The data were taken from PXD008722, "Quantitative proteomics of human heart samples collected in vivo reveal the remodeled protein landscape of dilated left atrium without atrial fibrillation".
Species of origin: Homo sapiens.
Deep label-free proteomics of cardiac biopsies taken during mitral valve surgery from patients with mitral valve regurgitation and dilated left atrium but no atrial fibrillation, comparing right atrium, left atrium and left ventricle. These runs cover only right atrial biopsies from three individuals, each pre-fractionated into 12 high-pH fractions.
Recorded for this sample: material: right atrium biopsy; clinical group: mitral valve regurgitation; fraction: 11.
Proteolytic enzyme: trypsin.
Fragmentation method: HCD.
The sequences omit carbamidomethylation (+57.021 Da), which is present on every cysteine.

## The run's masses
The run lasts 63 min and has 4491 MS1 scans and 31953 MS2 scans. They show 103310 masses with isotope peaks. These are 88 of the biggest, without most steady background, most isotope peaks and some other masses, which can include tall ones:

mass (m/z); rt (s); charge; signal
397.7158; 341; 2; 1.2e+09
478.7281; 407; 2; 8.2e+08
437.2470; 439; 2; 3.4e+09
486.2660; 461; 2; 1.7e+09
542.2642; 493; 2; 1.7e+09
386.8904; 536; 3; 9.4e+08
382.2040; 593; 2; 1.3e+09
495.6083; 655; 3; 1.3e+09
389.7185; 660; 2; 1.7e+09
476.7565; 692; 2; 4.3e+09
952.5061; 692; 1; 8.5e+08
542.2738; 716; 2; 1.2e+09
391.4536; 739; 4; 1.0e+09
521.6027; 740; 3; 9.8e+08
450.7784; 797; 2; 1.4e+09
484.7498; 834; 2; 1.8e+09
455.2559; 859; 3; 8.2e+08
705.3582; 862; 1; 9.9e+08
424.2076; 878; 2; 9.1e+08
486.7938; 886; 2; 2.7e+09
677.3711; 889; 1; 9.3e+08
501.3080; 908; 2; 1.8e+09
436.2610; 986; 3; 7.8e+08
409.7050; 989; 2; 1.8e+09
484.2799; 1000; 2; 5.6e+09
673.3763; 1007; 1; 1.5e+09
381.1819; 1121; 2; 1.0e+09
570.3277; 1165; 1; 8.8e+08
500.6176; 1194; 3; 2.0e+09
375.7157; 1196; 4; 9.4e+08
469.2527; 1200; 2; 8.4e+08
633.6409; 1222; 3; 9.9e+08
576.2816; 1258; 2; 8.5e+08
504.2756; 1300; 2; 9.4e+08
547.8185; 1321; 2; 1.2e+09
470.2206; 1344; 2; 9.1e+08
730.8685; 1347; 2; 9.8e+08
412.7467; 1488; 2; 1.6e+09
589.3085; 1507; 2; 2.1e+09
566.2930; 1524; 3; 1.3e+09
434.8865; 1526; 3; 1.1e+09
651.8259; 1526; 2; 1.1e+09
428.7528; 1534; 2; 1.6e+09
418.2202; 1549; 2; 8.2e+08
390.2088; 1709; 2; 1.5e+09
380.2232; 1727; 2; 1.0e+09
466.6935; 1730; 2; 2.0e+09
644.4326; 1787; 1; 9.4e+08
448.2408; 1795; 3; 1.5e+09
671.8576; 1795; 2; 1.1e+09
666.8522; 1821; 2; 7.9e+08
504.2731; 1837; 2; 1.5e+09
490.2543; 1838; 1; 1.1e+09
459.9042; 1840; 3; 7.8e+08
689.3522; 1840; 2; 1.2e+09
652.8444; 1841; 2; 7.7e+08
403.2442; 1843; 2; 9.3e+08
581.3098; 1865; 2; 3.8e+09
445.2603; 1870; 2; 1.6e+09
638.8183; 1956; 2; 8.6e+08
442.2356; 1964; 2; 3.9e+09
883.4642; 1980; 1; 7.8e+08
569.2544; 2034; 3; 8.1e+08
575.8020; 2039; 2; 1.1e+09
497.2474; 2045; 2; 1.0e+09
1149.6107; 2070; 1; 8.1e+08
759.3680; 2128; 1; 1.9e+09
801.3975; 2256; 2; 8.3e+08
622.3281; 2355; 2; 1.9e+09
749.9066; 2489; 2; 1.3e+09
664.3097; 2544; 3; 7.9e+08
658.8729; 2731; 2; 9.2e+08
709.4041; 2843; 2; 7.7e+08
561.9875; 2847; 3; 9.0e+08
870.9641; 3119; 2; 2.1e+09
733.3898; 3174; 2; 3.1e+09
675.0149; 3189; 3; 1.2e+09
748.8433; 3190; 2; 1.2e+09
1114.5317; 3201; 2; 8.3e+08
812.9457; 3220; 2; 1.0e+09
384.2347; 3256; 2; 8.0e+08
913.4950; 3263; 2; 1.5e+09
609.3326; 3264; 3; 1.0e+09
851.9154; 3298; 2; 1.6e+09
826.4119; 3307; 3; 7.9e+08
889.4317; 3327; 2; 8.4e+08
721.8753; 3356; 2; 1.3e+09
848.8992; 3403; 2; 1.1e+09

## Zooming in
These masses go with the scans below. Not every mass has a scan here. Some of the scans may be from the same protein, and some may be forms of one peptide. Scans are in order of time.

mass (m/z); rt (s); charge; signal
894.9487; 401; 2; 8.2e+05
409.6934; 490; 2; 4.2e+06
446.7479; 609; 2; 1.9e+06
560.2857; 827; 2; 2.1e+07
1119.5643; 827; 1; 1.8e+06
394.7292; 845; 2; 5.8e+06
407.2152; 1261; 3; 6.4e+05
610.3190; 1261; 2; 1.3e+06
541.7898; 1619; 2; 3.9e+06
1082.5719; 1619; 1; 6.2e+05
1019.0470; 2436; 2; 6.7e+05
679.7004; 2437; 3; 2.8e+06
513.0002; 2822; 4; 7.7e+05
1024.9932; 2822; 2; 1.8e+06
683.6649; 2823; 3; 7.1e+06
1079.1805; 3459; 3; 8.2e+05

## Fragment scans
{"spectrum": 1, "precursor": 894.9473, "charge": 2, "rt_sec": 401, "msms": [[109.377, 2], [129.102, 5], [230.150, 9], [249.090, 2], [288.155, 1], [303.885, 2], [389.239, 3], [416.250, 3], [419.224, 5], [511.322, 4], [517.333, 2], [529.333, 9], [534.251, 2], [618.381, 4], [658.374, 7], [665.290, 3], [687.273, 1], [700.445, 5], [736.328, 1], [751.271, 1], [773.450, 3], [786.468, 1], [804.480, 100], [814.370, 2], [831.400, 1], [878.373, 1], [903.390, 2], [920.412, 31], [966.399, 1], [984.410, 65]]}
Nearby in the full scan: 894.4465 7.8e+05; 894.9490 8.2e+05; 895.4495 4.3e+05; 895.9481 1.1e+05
Match: unidentified

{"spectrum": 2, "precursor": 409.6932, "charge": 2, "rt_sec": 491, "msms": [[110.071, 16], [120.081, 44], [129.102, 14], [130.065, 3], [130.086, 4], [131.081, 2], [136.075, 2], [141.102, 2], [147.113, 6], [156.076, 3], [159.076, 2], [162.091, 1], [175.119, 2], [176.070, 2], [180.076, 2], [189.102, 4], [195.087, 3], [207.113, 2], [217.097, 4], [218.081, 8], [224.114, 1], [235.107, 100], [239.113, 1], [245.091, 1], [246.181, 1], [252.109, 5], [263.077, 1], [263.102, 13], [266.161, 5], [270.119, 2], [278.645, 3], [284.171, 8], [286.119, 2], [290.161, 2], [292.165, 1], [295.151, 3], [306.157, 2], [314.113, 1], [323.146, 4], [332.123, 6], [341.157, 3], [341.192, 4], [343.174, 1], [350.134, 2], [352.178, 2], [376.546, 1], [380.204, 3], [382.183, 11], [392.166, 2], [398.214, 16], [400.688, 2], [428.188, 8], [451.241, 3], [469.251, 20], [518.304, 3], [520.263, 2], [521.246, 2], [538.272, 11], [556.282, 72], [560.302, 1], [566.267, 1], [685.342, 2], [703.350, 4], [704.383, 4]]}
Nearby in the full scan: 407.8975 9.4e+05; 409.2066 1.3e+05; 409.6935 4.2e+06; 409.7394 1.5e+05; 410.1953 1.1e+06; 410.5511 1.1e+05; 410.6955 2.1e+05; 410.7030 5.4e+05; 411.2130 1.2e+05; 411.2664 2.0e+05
Match: N[+0.9840]FSAGGHK
Probability: 99%
Protein: Non-selective voltage-gated ion channel VDAC3 (VDAC3, Q9Y277)
Peak labels:
* 235.107 = a2
* 556.282 = y6
* 120.081 = imm(F)
* 469.251 = y5
* 110.071 = imm(H)
* 398.214 = y4
* 129.102 = y1-H2O
* 263.102 = b2
* 538.272 = y6-H2O
* 284.171 = y2
* 147.113 = y1
* 332.123 = b3-H2O
* 266.161 = y2-H2O
* 252.109 = int. GGH
* 323.146 = int. AGGH
* 703.350 = y7
* 130.086 = y1-NH3
* 341.192 = y3
* 195.087 = int. GH
* 380.204 = y4-H2O
* 278.645 = y6++
* 131.081 = int. SA-CO
* 350.134 = b3
* 352.178 = y7++
* 159.076 = int. SA
* 685.342 = y7-H2O
* 400.688 = p-H2O++
* 343.174 = y7-H2O++
* 245.091 = b2-H2O

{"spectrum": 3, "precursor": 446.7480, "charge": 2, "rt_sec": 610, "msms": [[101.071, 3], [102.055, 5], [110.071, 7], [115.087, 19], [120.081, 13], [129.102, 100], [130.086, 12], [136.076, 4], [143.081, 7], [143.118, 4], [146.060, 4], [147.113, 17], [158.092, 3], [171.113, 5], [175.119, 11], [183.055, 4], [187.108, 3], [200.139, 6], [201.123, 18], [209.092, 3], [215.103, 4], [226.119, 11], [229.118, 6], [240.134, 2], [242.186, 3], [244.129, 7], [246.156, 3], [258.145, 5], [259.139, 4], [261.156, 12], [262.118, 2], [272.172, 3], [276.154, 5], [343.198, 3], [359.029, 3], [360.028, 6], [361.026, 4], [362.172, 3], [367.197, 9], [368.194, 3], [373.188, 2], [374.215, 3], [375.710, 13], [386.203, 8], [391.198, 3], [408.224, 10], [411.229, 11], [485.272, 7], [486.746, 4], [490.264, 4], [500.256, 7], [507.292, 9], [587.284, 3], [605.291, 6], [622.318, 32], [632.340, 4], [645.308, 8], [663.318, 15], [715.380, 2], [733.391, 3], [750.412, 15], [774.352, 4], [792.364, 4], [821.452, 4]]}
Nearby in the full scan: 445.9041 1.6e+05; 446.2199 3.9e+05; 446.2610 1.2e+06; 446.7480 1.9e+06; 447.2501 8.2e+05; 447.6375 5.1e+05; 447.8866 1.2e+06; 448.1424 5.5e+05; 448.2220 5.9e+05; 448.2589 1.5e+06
Match: AAKDVFNK
Probability: 99%
Protein: Non-selective voltage-gated ion channel VDAC3 (VDAC3, Q9Y277)
Peak labels:
* 129.102 = y1-H2O
* 622.318 = y5
* 115.087 = a2
* 147.113 = y1
* 750.412 = y6
* 120.081 = imm(F)
* 375.710 = y6++
* 261.156 = y2
* 130.086 = y1-NH3
* 411.229 = y7++
* 408.224 = y3
* 367.197 = y6-NH3++
* 507.292 = y4
* 386.203 = b4
* 244.129 = y2-NH3
* 143.081 = b2
* 485.272 = b5
* 200.139 = int. AK
* 605.291 = y5-NH3
* 821.452 = y7
* 632.340 = b6
* 490.264 = y4-NH3
* 215.103 = int. DV
* 733.391 = y6-NH3
* 362.172 = int. DVF
* 343.198 = int. KDV
* 391.198 = y3-NH3
* 187.108 = int. DV-CO
* 368.194 = b4-H2O
* 262.118 = int. FN

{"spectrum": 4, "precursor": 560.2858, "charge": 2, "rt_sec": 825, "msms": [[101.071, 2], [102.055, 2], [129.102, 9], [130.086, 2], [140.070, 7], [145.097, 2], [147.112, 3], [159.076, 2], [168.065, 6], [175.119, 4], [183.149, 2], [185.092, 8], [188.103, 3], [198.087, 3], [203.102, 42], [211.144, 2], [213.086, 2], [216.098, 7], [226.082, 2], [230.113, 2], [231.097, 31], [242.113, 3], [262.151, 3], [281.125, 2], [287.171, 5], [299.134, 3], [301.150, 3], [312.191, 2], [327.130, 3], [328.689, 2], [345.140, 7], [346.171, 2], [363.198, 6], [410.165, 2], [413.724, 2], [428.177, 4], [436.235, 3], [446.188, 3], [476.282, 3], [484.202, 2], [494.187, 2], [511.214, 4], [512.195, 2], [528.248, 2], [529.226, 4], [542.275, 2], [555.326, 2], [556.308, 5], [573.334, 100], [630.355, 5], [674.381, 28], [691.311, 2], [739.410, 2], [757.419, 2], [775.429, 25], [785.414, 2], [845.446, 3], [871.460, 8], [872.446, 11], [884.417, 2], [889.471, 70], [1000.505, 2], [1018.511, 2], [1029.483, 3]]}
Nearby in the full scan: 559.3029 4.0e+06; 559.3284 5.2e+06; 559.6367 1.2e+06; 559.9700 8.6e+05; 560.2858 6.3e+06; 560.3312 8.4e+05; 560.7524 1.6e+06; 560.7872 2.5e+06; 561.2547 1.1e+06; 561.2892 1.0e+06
Match: TENTTPITSR
Probability: 99%
Protein: Nucleoside diphosphate-linked moiety X motif 6 (NUDT6, P53370)
Peak labels:
* 573.334 = y5
* 889.471 = y8
* 203.102 = a2
* 231.097 = b2
* 674.381 = y6
* 775.429 = y7
* 872.446 = y8-NH3
* 871.460 = y8-H2O
* 216.098 = int. NT
* 345.140 = b3
* 363.198 = y3
* 287.171 = y5++
* 556.308 = y5-NH3
* 428.177 = b4-H2O
* 529.226 = b5-H2O
* 175.119 = y1
* 198.087 = int. NT-H2O
* 436.235 = y8-H2O++
* 327.130 = b3-H2O
* 262.151 = y2
* 446.188 = b4
* 188.103 = int. NT-CO
* 476.282 = y4
* 102.055 = imm(E)
* 213.086 = b2-H2O
* 346.171 = y3-NH3
* 211.144 = int. PI
* 183.149 = int. PI-CO
* 328.689 = y6-H2O++
* 757.419 = y7-H2O
* 1000.505 = y9-H2O
* 1018.511 = y9
* 555.326 = y5-H2O
* 312.191 = int. TPI

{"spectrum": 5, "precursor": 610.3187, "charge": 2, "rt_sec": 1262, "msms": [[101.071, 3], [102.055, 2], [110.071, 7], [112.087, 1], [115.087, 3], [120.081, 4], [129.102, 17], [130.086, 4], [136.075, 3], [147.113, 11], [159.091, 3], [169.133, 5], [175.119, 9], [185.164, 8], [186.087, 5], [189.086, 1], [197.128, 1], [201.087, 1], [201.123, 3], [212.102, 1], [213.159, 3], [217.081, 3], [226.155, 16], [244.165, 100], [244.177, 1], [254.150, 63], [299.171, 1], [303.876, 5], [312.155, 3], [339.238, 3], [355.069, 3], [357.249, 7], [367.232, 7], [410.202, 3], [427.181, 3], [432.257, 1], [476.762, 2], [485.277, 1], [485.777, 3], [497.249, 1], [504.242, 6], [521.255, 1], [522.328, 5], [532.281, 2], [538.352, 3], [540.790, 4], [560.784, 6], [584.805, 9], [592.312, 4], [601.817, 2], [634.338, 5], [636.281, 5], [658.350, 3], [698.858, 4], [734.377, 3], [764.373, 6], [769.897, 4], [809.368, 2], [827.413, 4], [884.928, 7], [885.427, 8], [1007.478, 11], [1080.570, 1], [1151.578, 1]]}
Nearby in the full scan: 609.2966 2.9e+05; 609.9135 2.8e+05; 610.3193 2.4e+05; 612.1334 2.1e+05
Match: VLGWKDGESTK
Probability: 99%
Protein: E3 ubiquitin-protein ligase MYCBP2 (MYCBP2, O75592)
Peak labels:
* 129.102 = y1-H2O
* 1007.478 = y9
* 147.113 = y1
* 185.164 = a2
* 560.784 = y10++
* 504.242 = y9++
* 764.373 = y7
* 636.281 = y6
* 130.086 = y1-NH3
* 213.159 = b2
* 159.091 = imm(W)
* 102.055 = imm(E)
* 521.255 = y5

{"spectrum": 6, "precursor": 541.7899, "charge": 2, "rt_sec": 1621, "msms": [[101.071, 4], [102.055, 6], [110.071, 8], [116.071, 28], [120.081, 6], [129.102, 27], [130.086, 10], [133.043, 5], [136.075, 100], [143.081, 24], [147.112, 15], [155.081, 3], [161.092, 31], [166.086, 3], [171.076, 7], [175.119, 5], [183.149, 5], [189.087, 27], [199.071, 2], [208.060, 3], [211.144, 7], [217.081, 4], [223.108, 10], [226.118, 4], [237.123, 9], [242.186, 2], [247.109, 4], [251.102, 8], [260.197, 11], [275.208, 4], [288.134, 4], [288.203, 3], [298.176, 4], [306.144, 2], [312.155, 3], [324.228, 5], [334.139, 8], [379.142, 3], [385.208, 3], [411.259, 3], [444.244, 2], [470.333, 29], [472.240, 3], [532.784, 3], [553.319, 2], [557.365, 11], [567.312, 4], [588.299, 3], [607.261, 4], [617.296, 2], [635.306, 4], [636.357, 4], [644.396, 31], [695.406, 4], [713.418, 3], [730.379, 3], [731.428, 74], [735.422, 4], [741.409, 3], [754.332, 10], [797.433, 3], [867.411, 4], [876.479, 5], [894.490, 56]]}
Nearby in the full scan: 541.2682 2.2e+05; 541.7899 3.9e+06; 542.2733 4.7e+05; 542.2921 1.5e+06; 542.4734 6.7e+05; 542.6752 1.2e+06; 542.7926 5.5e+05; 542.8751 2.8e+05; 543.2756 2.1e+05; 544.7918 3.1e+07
Match: STYSSSPLLK
Probability: 99%
Protein: Cardiac-enriched FHL2-interacting protein (CEFIP, Q711Q0)
Peak labels:
* 136.075 = imm(Y)
* 731.428 = y7
* 894.490 = y8
* 161.092 = a2
* 644.396 = y6
* 470.333 = y4
* 189.087 = b2
* 129.102 = y1-H2O
* 147.112 = y1
* 260.197 = y2
* 557.365 = y5
* 223.108 = int. YS-CO
* 130.086 = y1-NH3
* 251.102 = int. YS
* 334.139 = b3-H2O
* 211.144 = int. PL
* 171.076 = b2-H2O
* 324.228 = int. PLL
* 183.149 = int. PL-CO
* 876.479 = y8-H2O
* 298.176 = int. SPL
* 532.784 = p-H2O++
* 713.418 = y7-H2O
* 411.259 = int. SPLL
* 385.208 = int. SSPL
* 242.186 = y2-H2O

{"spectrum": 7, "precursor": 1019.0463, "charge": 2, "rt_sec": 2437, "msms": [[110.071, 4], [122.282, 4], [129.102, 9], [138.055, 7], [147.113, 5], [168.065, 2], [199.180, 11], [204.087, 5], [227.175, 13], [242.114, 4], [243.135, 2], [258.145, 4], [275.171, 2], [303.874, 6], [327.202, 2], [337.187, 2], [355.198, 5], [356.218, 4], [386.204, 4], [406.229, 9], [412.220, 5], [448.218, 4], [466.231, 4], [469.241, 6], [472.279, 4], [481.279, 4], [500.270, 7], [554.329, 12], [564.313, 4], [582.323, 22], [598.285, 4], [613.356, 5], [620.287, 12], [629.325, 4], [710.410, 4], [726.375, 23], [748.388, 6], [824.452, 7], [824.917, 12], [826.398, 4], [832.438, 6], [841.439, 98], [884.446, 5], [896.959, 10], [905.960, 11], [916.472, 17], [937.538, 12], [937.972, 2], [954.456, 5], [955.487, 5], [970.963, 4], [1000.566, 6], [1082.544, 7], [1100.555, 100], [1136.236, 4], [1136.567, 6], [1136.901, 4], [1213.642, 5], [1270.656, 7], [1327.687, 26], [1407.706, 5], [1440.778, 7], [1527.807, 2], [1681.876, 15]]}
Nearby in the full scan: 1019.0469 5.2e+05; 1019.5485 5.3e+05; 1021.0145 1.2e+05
Match: LLEPGSLGGIPSPAKSEEQK
Probability: 99%
Protein: Mitochondrial import inner membrane translocase subunit Tim22 (TIMM22, Q9Y584)
Peak labels:
* 1100.555 = y10
* 841.439 = y17++
* 1327.687 = y13
* 916.472 = y8
* 1681.876 = y17
* 227.175 = b2
* 937.538 = b10
* 620.287 = y5
* 905.960 = y18++
* 199.180 = a2
* 896.959 = y18-H2O++
* 129.102 = y1-H2O
* 1082.544 = y10-H2O
* 1270.656 = y12
* 824.452 = b9
* 1440.778 = y14
* 748.388 = y6
* 832.438 = y17-H2O++
* 469.241 = int. PGSLGG
* 1213.642 = y11
* 147.113 = y1
* 355.198 = int. PGSL
* 412.220 = int. PGSLG
* 258.145 = y2-NH3
* 242.114 = int. PGS
* 386.204 = y3-H2O
* 356.218 = b3
* 481.279 = int. PSPAK
* 710.410 = b7
* 243.135 = int. LE
* 275.171 = y2
* 1527.807 = y15

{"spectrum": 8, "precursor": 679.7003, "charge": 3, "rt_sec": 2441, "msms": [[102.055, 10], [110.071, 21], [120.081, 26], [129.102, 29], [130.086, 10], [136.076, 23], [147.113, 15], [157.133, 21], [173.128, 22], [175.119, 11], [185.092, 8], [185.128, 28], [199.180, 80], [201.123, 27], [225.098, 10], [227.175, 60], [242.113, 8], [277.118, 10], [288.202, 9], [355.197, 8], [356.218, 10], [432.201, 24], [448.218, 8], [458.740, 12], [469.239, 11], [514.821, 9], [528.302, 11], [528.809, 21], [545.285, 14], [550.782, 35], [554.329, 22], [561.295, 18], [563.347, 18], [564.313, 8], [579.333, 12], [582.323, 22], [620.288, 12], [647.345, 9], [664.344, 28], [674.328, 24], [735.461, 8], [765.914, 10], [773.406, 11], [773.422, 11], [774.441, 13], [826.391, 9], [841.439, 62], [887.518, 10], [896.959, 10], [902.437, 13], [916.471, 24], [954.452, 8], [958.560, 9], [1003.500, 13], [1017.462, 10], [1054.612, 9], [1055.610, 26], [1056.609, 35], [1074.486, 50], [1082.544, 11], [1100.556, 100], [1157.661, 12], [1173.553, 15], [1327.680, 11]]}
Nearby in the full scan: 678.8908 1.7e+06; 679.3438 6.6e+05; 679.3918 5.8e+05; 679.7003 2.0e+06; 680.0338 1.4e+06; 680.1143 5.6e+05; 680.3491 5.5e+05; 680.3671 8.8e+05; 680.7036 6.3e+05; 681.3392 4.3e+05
The same neutral mass as scan 7, in a different charge state and at about the same time. Recurring here: scan 7's b2, b3, y1, y5, y8, y10, y13 and y17++.
Match: LLEPGSLGGIPSPAKSEEQK
Probability: 90%
Protein: Mitochondrial import inner membrane translocase subunit Tim22 (TIMM22, Q9Y584)
Peak labels:
* 1100.556 = y10
* 199.180 = a2
* 841.439 = y17++
* 227.175 = b2
* 550.782 = y10++
* 129.102 = y1-H2O
* 664.344 = y13++
* 916.471 = y8
* 561.295 = y17+++
* 147.113 = y1
* 1003.500 = y9
* 620.288 = y5
* 458.740 = y8++
* 1082.544 = y10-H2O
* 1327.680 = y13
* 469.239 = int. PGSLGG
* 896.959 = y18-H2O++
* 356.218 = b3
* 102.055 = imm(E)
* 130.086 = y1-NH3
* 355.197 = int. PGSL
* 242.113 = int. PGS

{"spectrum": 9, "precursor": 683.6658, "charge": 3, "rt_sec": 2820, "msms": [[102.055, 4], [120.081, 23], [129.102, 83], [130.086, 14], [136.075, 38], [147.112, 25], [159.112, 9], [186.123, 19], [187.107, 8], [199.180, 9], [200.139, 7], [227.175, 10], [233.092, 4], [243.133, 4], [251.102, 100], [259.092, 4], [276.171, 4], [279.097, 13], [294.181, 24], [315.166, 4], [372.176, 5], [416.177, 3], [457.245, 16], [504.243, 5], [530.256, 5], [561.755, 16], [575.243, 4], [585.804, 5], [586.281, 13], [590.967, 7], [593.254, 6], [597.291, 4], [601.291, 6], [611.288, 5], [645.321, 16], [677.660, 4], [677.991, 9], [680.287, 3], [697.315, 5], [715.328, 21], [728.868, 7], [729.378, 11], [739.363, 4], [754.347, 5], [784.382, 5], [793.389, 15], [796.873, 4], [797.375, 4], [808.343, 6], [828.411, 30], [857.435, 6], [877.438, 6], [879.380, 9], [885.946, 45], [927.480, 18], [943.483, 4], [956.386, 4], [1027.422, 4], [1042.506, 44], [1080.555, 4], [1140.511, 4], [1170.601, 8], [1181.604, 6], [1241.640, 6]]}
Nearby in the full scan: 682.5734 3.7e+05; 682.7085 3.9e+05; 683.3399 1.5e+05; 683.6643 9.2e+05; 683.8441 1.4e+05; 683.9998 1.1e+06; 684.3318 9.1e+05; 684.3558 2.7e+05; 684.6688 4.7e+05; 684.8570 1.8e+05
Match: DYGKESQAKDVIEEYFK
Probability: 99%
Protein: Small ribosomal subunit protein eS12 (RPS12, P25398)
Peak labels:
* 251.102 = a2
* 129.102 = y1-H2O
* 885.946 = y15++
* 1042.506 = y8
* 136.075 = imm(Y)
* 828.411 = y6
* 147.112 = y1
* 294.181 = y2
* 120.081 = imm(F)
* 715.328 = y5
* 186.123 = int. GK
* 927.480 = y7
* 645.321 = y16+++
* 457.245 = y3
* 561.755 = b10++
* 793.389 = y13++
* 130.086 = y1-NH3
* 586.281 = y4
* 279.097 = b2
* 879.380 = b8
* 677.991 = p-NH3+++
* 1170.601 = y9
* 200.139 = int. AK
* 728.868 = y12++
* 590.967 = y15+++
* 857.435 = y14++
* 593.254 = b5
* 1241.640 = y10
* 808.343 = b7
* 877.438 = y15-NH3++
* 585.804 = y9++
* 504.243 = b9++
* 372.176 = int. IEE
* 611.288 = b11++
* 784.382 = y13-H2O++
* 697.315 = y5-H2O
* 797.375 = b14++ isotope
* 243.133 = int. IE
* 315.166 = int. GKE
* 259.092 = int. EE
* 575.243 = b5-H2O
* 102.055 = imm(E)
* 796.873 = b14++
* 276.171 = y2-H2O
* 677.660 = p-H2O+++
* 416.177 = int. ESQA
* 680.287 = b6

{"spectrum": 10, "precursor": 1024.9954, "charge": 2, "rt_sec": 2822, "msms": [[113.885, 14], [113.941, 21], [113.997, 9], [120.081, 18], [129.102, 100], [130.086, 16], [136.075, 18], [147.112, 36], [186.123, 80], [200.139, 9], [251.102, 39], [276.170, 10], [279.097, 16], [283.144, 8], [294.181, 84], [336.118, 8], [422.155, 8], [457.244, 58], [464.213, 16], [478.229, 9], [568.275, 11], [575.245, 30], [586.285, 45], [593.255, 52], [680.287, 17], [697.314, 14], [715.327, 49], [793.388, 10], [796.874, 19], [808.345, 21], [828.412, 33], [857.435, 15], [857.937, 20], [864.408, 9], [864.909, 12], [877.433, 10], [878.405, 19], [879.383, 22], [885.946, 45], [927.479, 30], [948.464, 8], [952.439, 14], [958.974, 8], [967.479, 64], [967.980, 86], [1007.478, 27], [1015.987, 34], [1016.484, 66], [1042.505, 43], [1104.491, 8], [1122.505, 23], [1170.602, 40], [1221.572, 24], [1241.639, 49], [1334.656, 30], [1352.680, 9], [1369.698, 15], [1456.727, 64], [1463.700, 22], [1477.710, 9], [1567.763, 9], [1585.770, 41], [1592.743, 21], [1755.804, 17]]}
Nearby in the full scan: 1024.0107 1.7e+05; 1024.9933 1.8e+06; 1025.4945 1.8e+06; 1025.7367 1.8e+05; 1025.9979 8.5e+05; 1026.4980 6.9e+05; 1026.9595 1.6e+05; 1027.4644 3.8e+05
Same neutral mass as scan 9, in a different charge state and at about the same time. The peaks in common include scan 9's y6, y7, y8, y9, y10, y13++, y14++ and y15++.
Match: DYGKESQAKDVIEEYFK
Probability: 99%
Protein: Small ribosomal subunit protein eS12 (RPS12, P25398)
Peak labels:
* 129.102 = y1-H2O
* 967.980 = y16++ isotope
* 294.181 = y2
* 186.123 = int. GK
* 1016.484 = p-NH3++
* 1456.727 = y12
* 967.479 = y16++
* 457.244 = y3
* 593.255 = b5
* 715.327 = y5
* 1241.639 = y10
* 885.946 = y15++
* 586.285 = y4
* 1042.505 = y8
* 1585.770 = y13
* 1170.602 = y9
* 251.102 = a2
* 147.112 = y1
* 1015.987 = p-H2O++
* 828.412 = y6
* 1334.656 = b12
* 927.479 = y7
* 575.245 = b5-H2O
* 1007.478 = b9
* 1221.572 = b11
* 1122.505 = b10
* 1463.700 = b13
* 879.383 = b8
* 1592.743 = b14
* 808.345 = b7
* 857.937 = y14++ isotope
* 878.405 = b15++
* 796.874 = b14++
* 120.081 = imm(F)
* 136.075 = imm(Y)
* 680.287 = b6
* 1755.804 = b15
* 464.213 = b4
* 130.086 = y1-NH3
* 279.097 = b2
* 1369.698 = y11
* 857.435 = y14++
* 697.314 = y5-H2O
* 568.275 = y4-H2O
* 276.170 = y2-H2O
* 793.388 = y13++
* 877.433 = y15-NH3++
* 478.229 = int. YGKE
* 1352.680 = y11-NH3
* 1567.763 = y13-H2O
* 200.139 = int. AK
* 958.974 = y16-NH3++
* 422.155 = int. EEY
* 336.118 = b3
* 1104.491 = b10-H2O

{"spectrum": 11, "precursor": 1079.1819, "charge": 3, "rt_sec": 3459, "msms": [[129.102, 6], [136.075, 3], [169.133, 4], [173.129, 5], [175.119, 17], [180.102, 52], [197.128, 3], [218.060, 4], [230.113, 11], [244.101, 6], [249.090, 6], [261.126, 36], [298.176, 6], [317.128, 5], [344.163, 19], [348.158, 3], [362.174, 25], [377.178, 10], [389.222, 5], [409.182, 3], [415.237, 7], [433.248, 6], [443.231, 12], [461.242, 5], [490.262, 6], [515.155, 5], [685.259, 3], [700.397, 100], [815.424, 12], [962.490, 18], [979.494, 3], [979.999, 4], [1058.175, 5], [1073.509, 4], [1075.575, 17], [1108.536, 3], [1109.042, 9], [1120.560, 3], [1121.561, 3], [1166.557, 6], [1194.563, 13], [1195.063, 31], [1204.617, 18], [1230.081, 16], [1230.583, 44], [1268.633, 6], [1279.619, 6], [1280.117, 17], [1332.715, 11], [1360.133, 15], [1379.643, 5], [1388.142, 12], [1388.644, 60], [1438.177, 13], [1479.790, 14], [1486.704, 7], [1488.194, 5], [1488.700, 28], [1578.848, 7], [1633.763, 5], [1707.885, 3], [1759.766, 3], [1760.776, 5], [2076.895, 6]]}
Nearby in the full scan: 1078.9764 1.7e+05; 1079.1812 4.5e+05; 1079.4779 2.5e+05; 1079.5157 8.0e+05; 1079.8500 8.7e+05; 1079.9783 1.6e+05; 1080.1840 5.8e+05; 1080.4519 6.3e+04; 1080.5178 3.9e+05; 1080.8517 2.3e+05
Match: no peptide assigned

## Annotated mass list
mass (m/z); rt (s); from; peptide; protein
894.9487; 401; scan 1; not assigned; -
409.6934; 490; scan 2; N[+0.9840]FSAGGHK; VDAC3
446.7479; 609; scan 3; AAKDVFNK; VDAC3
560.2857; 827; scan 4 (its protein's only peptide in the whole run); TENTTPITSR; NUDT6 (rests on one peptide)
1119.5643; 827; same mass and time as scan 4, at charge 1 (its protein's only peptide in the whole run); TENTTPITSR; NUDT6 (rests on one peptide)
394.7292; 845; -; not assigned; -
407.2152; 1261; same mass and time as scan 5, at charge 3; VLGWKDGESTK; MYCBP2
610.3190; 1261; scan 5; VLGWKDGESTK; MYCBP2
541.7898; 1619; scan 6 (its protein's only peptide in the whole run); STYSSSPLLK; CEFIP (rests on one peptide)
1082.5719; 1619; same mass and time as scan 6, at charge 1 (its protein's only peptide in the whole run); STYSSSPLLK; CEFIP (rests on one peptide)
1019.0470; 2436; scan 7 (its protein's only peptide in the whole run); LLEPGSLGGIPSPAKSEEQK; TIMM22 (rests on one peptide)
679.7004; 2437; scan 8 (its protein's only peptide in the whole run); LLEPGSLGGIPSPAKSEEQK; TIMM22 (rests on one peptide)
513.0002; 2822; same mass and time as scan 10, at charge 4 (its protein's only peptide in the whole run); DYGKESQAKDVIEEYFK; RPS12 (rests on one peptide)
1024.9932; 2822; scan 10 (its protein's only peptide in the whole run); DYGKESQAKDVIEEYFK; RPS12 (rests on one peptide)
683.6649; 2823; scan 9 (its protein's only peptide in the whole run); DYGKESQAKDVIEEYFK; RPS12 (rests on one peptide)
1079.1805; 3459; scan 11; not assigned; -

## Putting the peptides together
- Scans 2 and 3: 2 peptides of Non-selective voltage-gated ion channel VDAC3 (VDAC3, Q9Y277). These scans cover residues 13-20 and 267-274 of its 283 residues.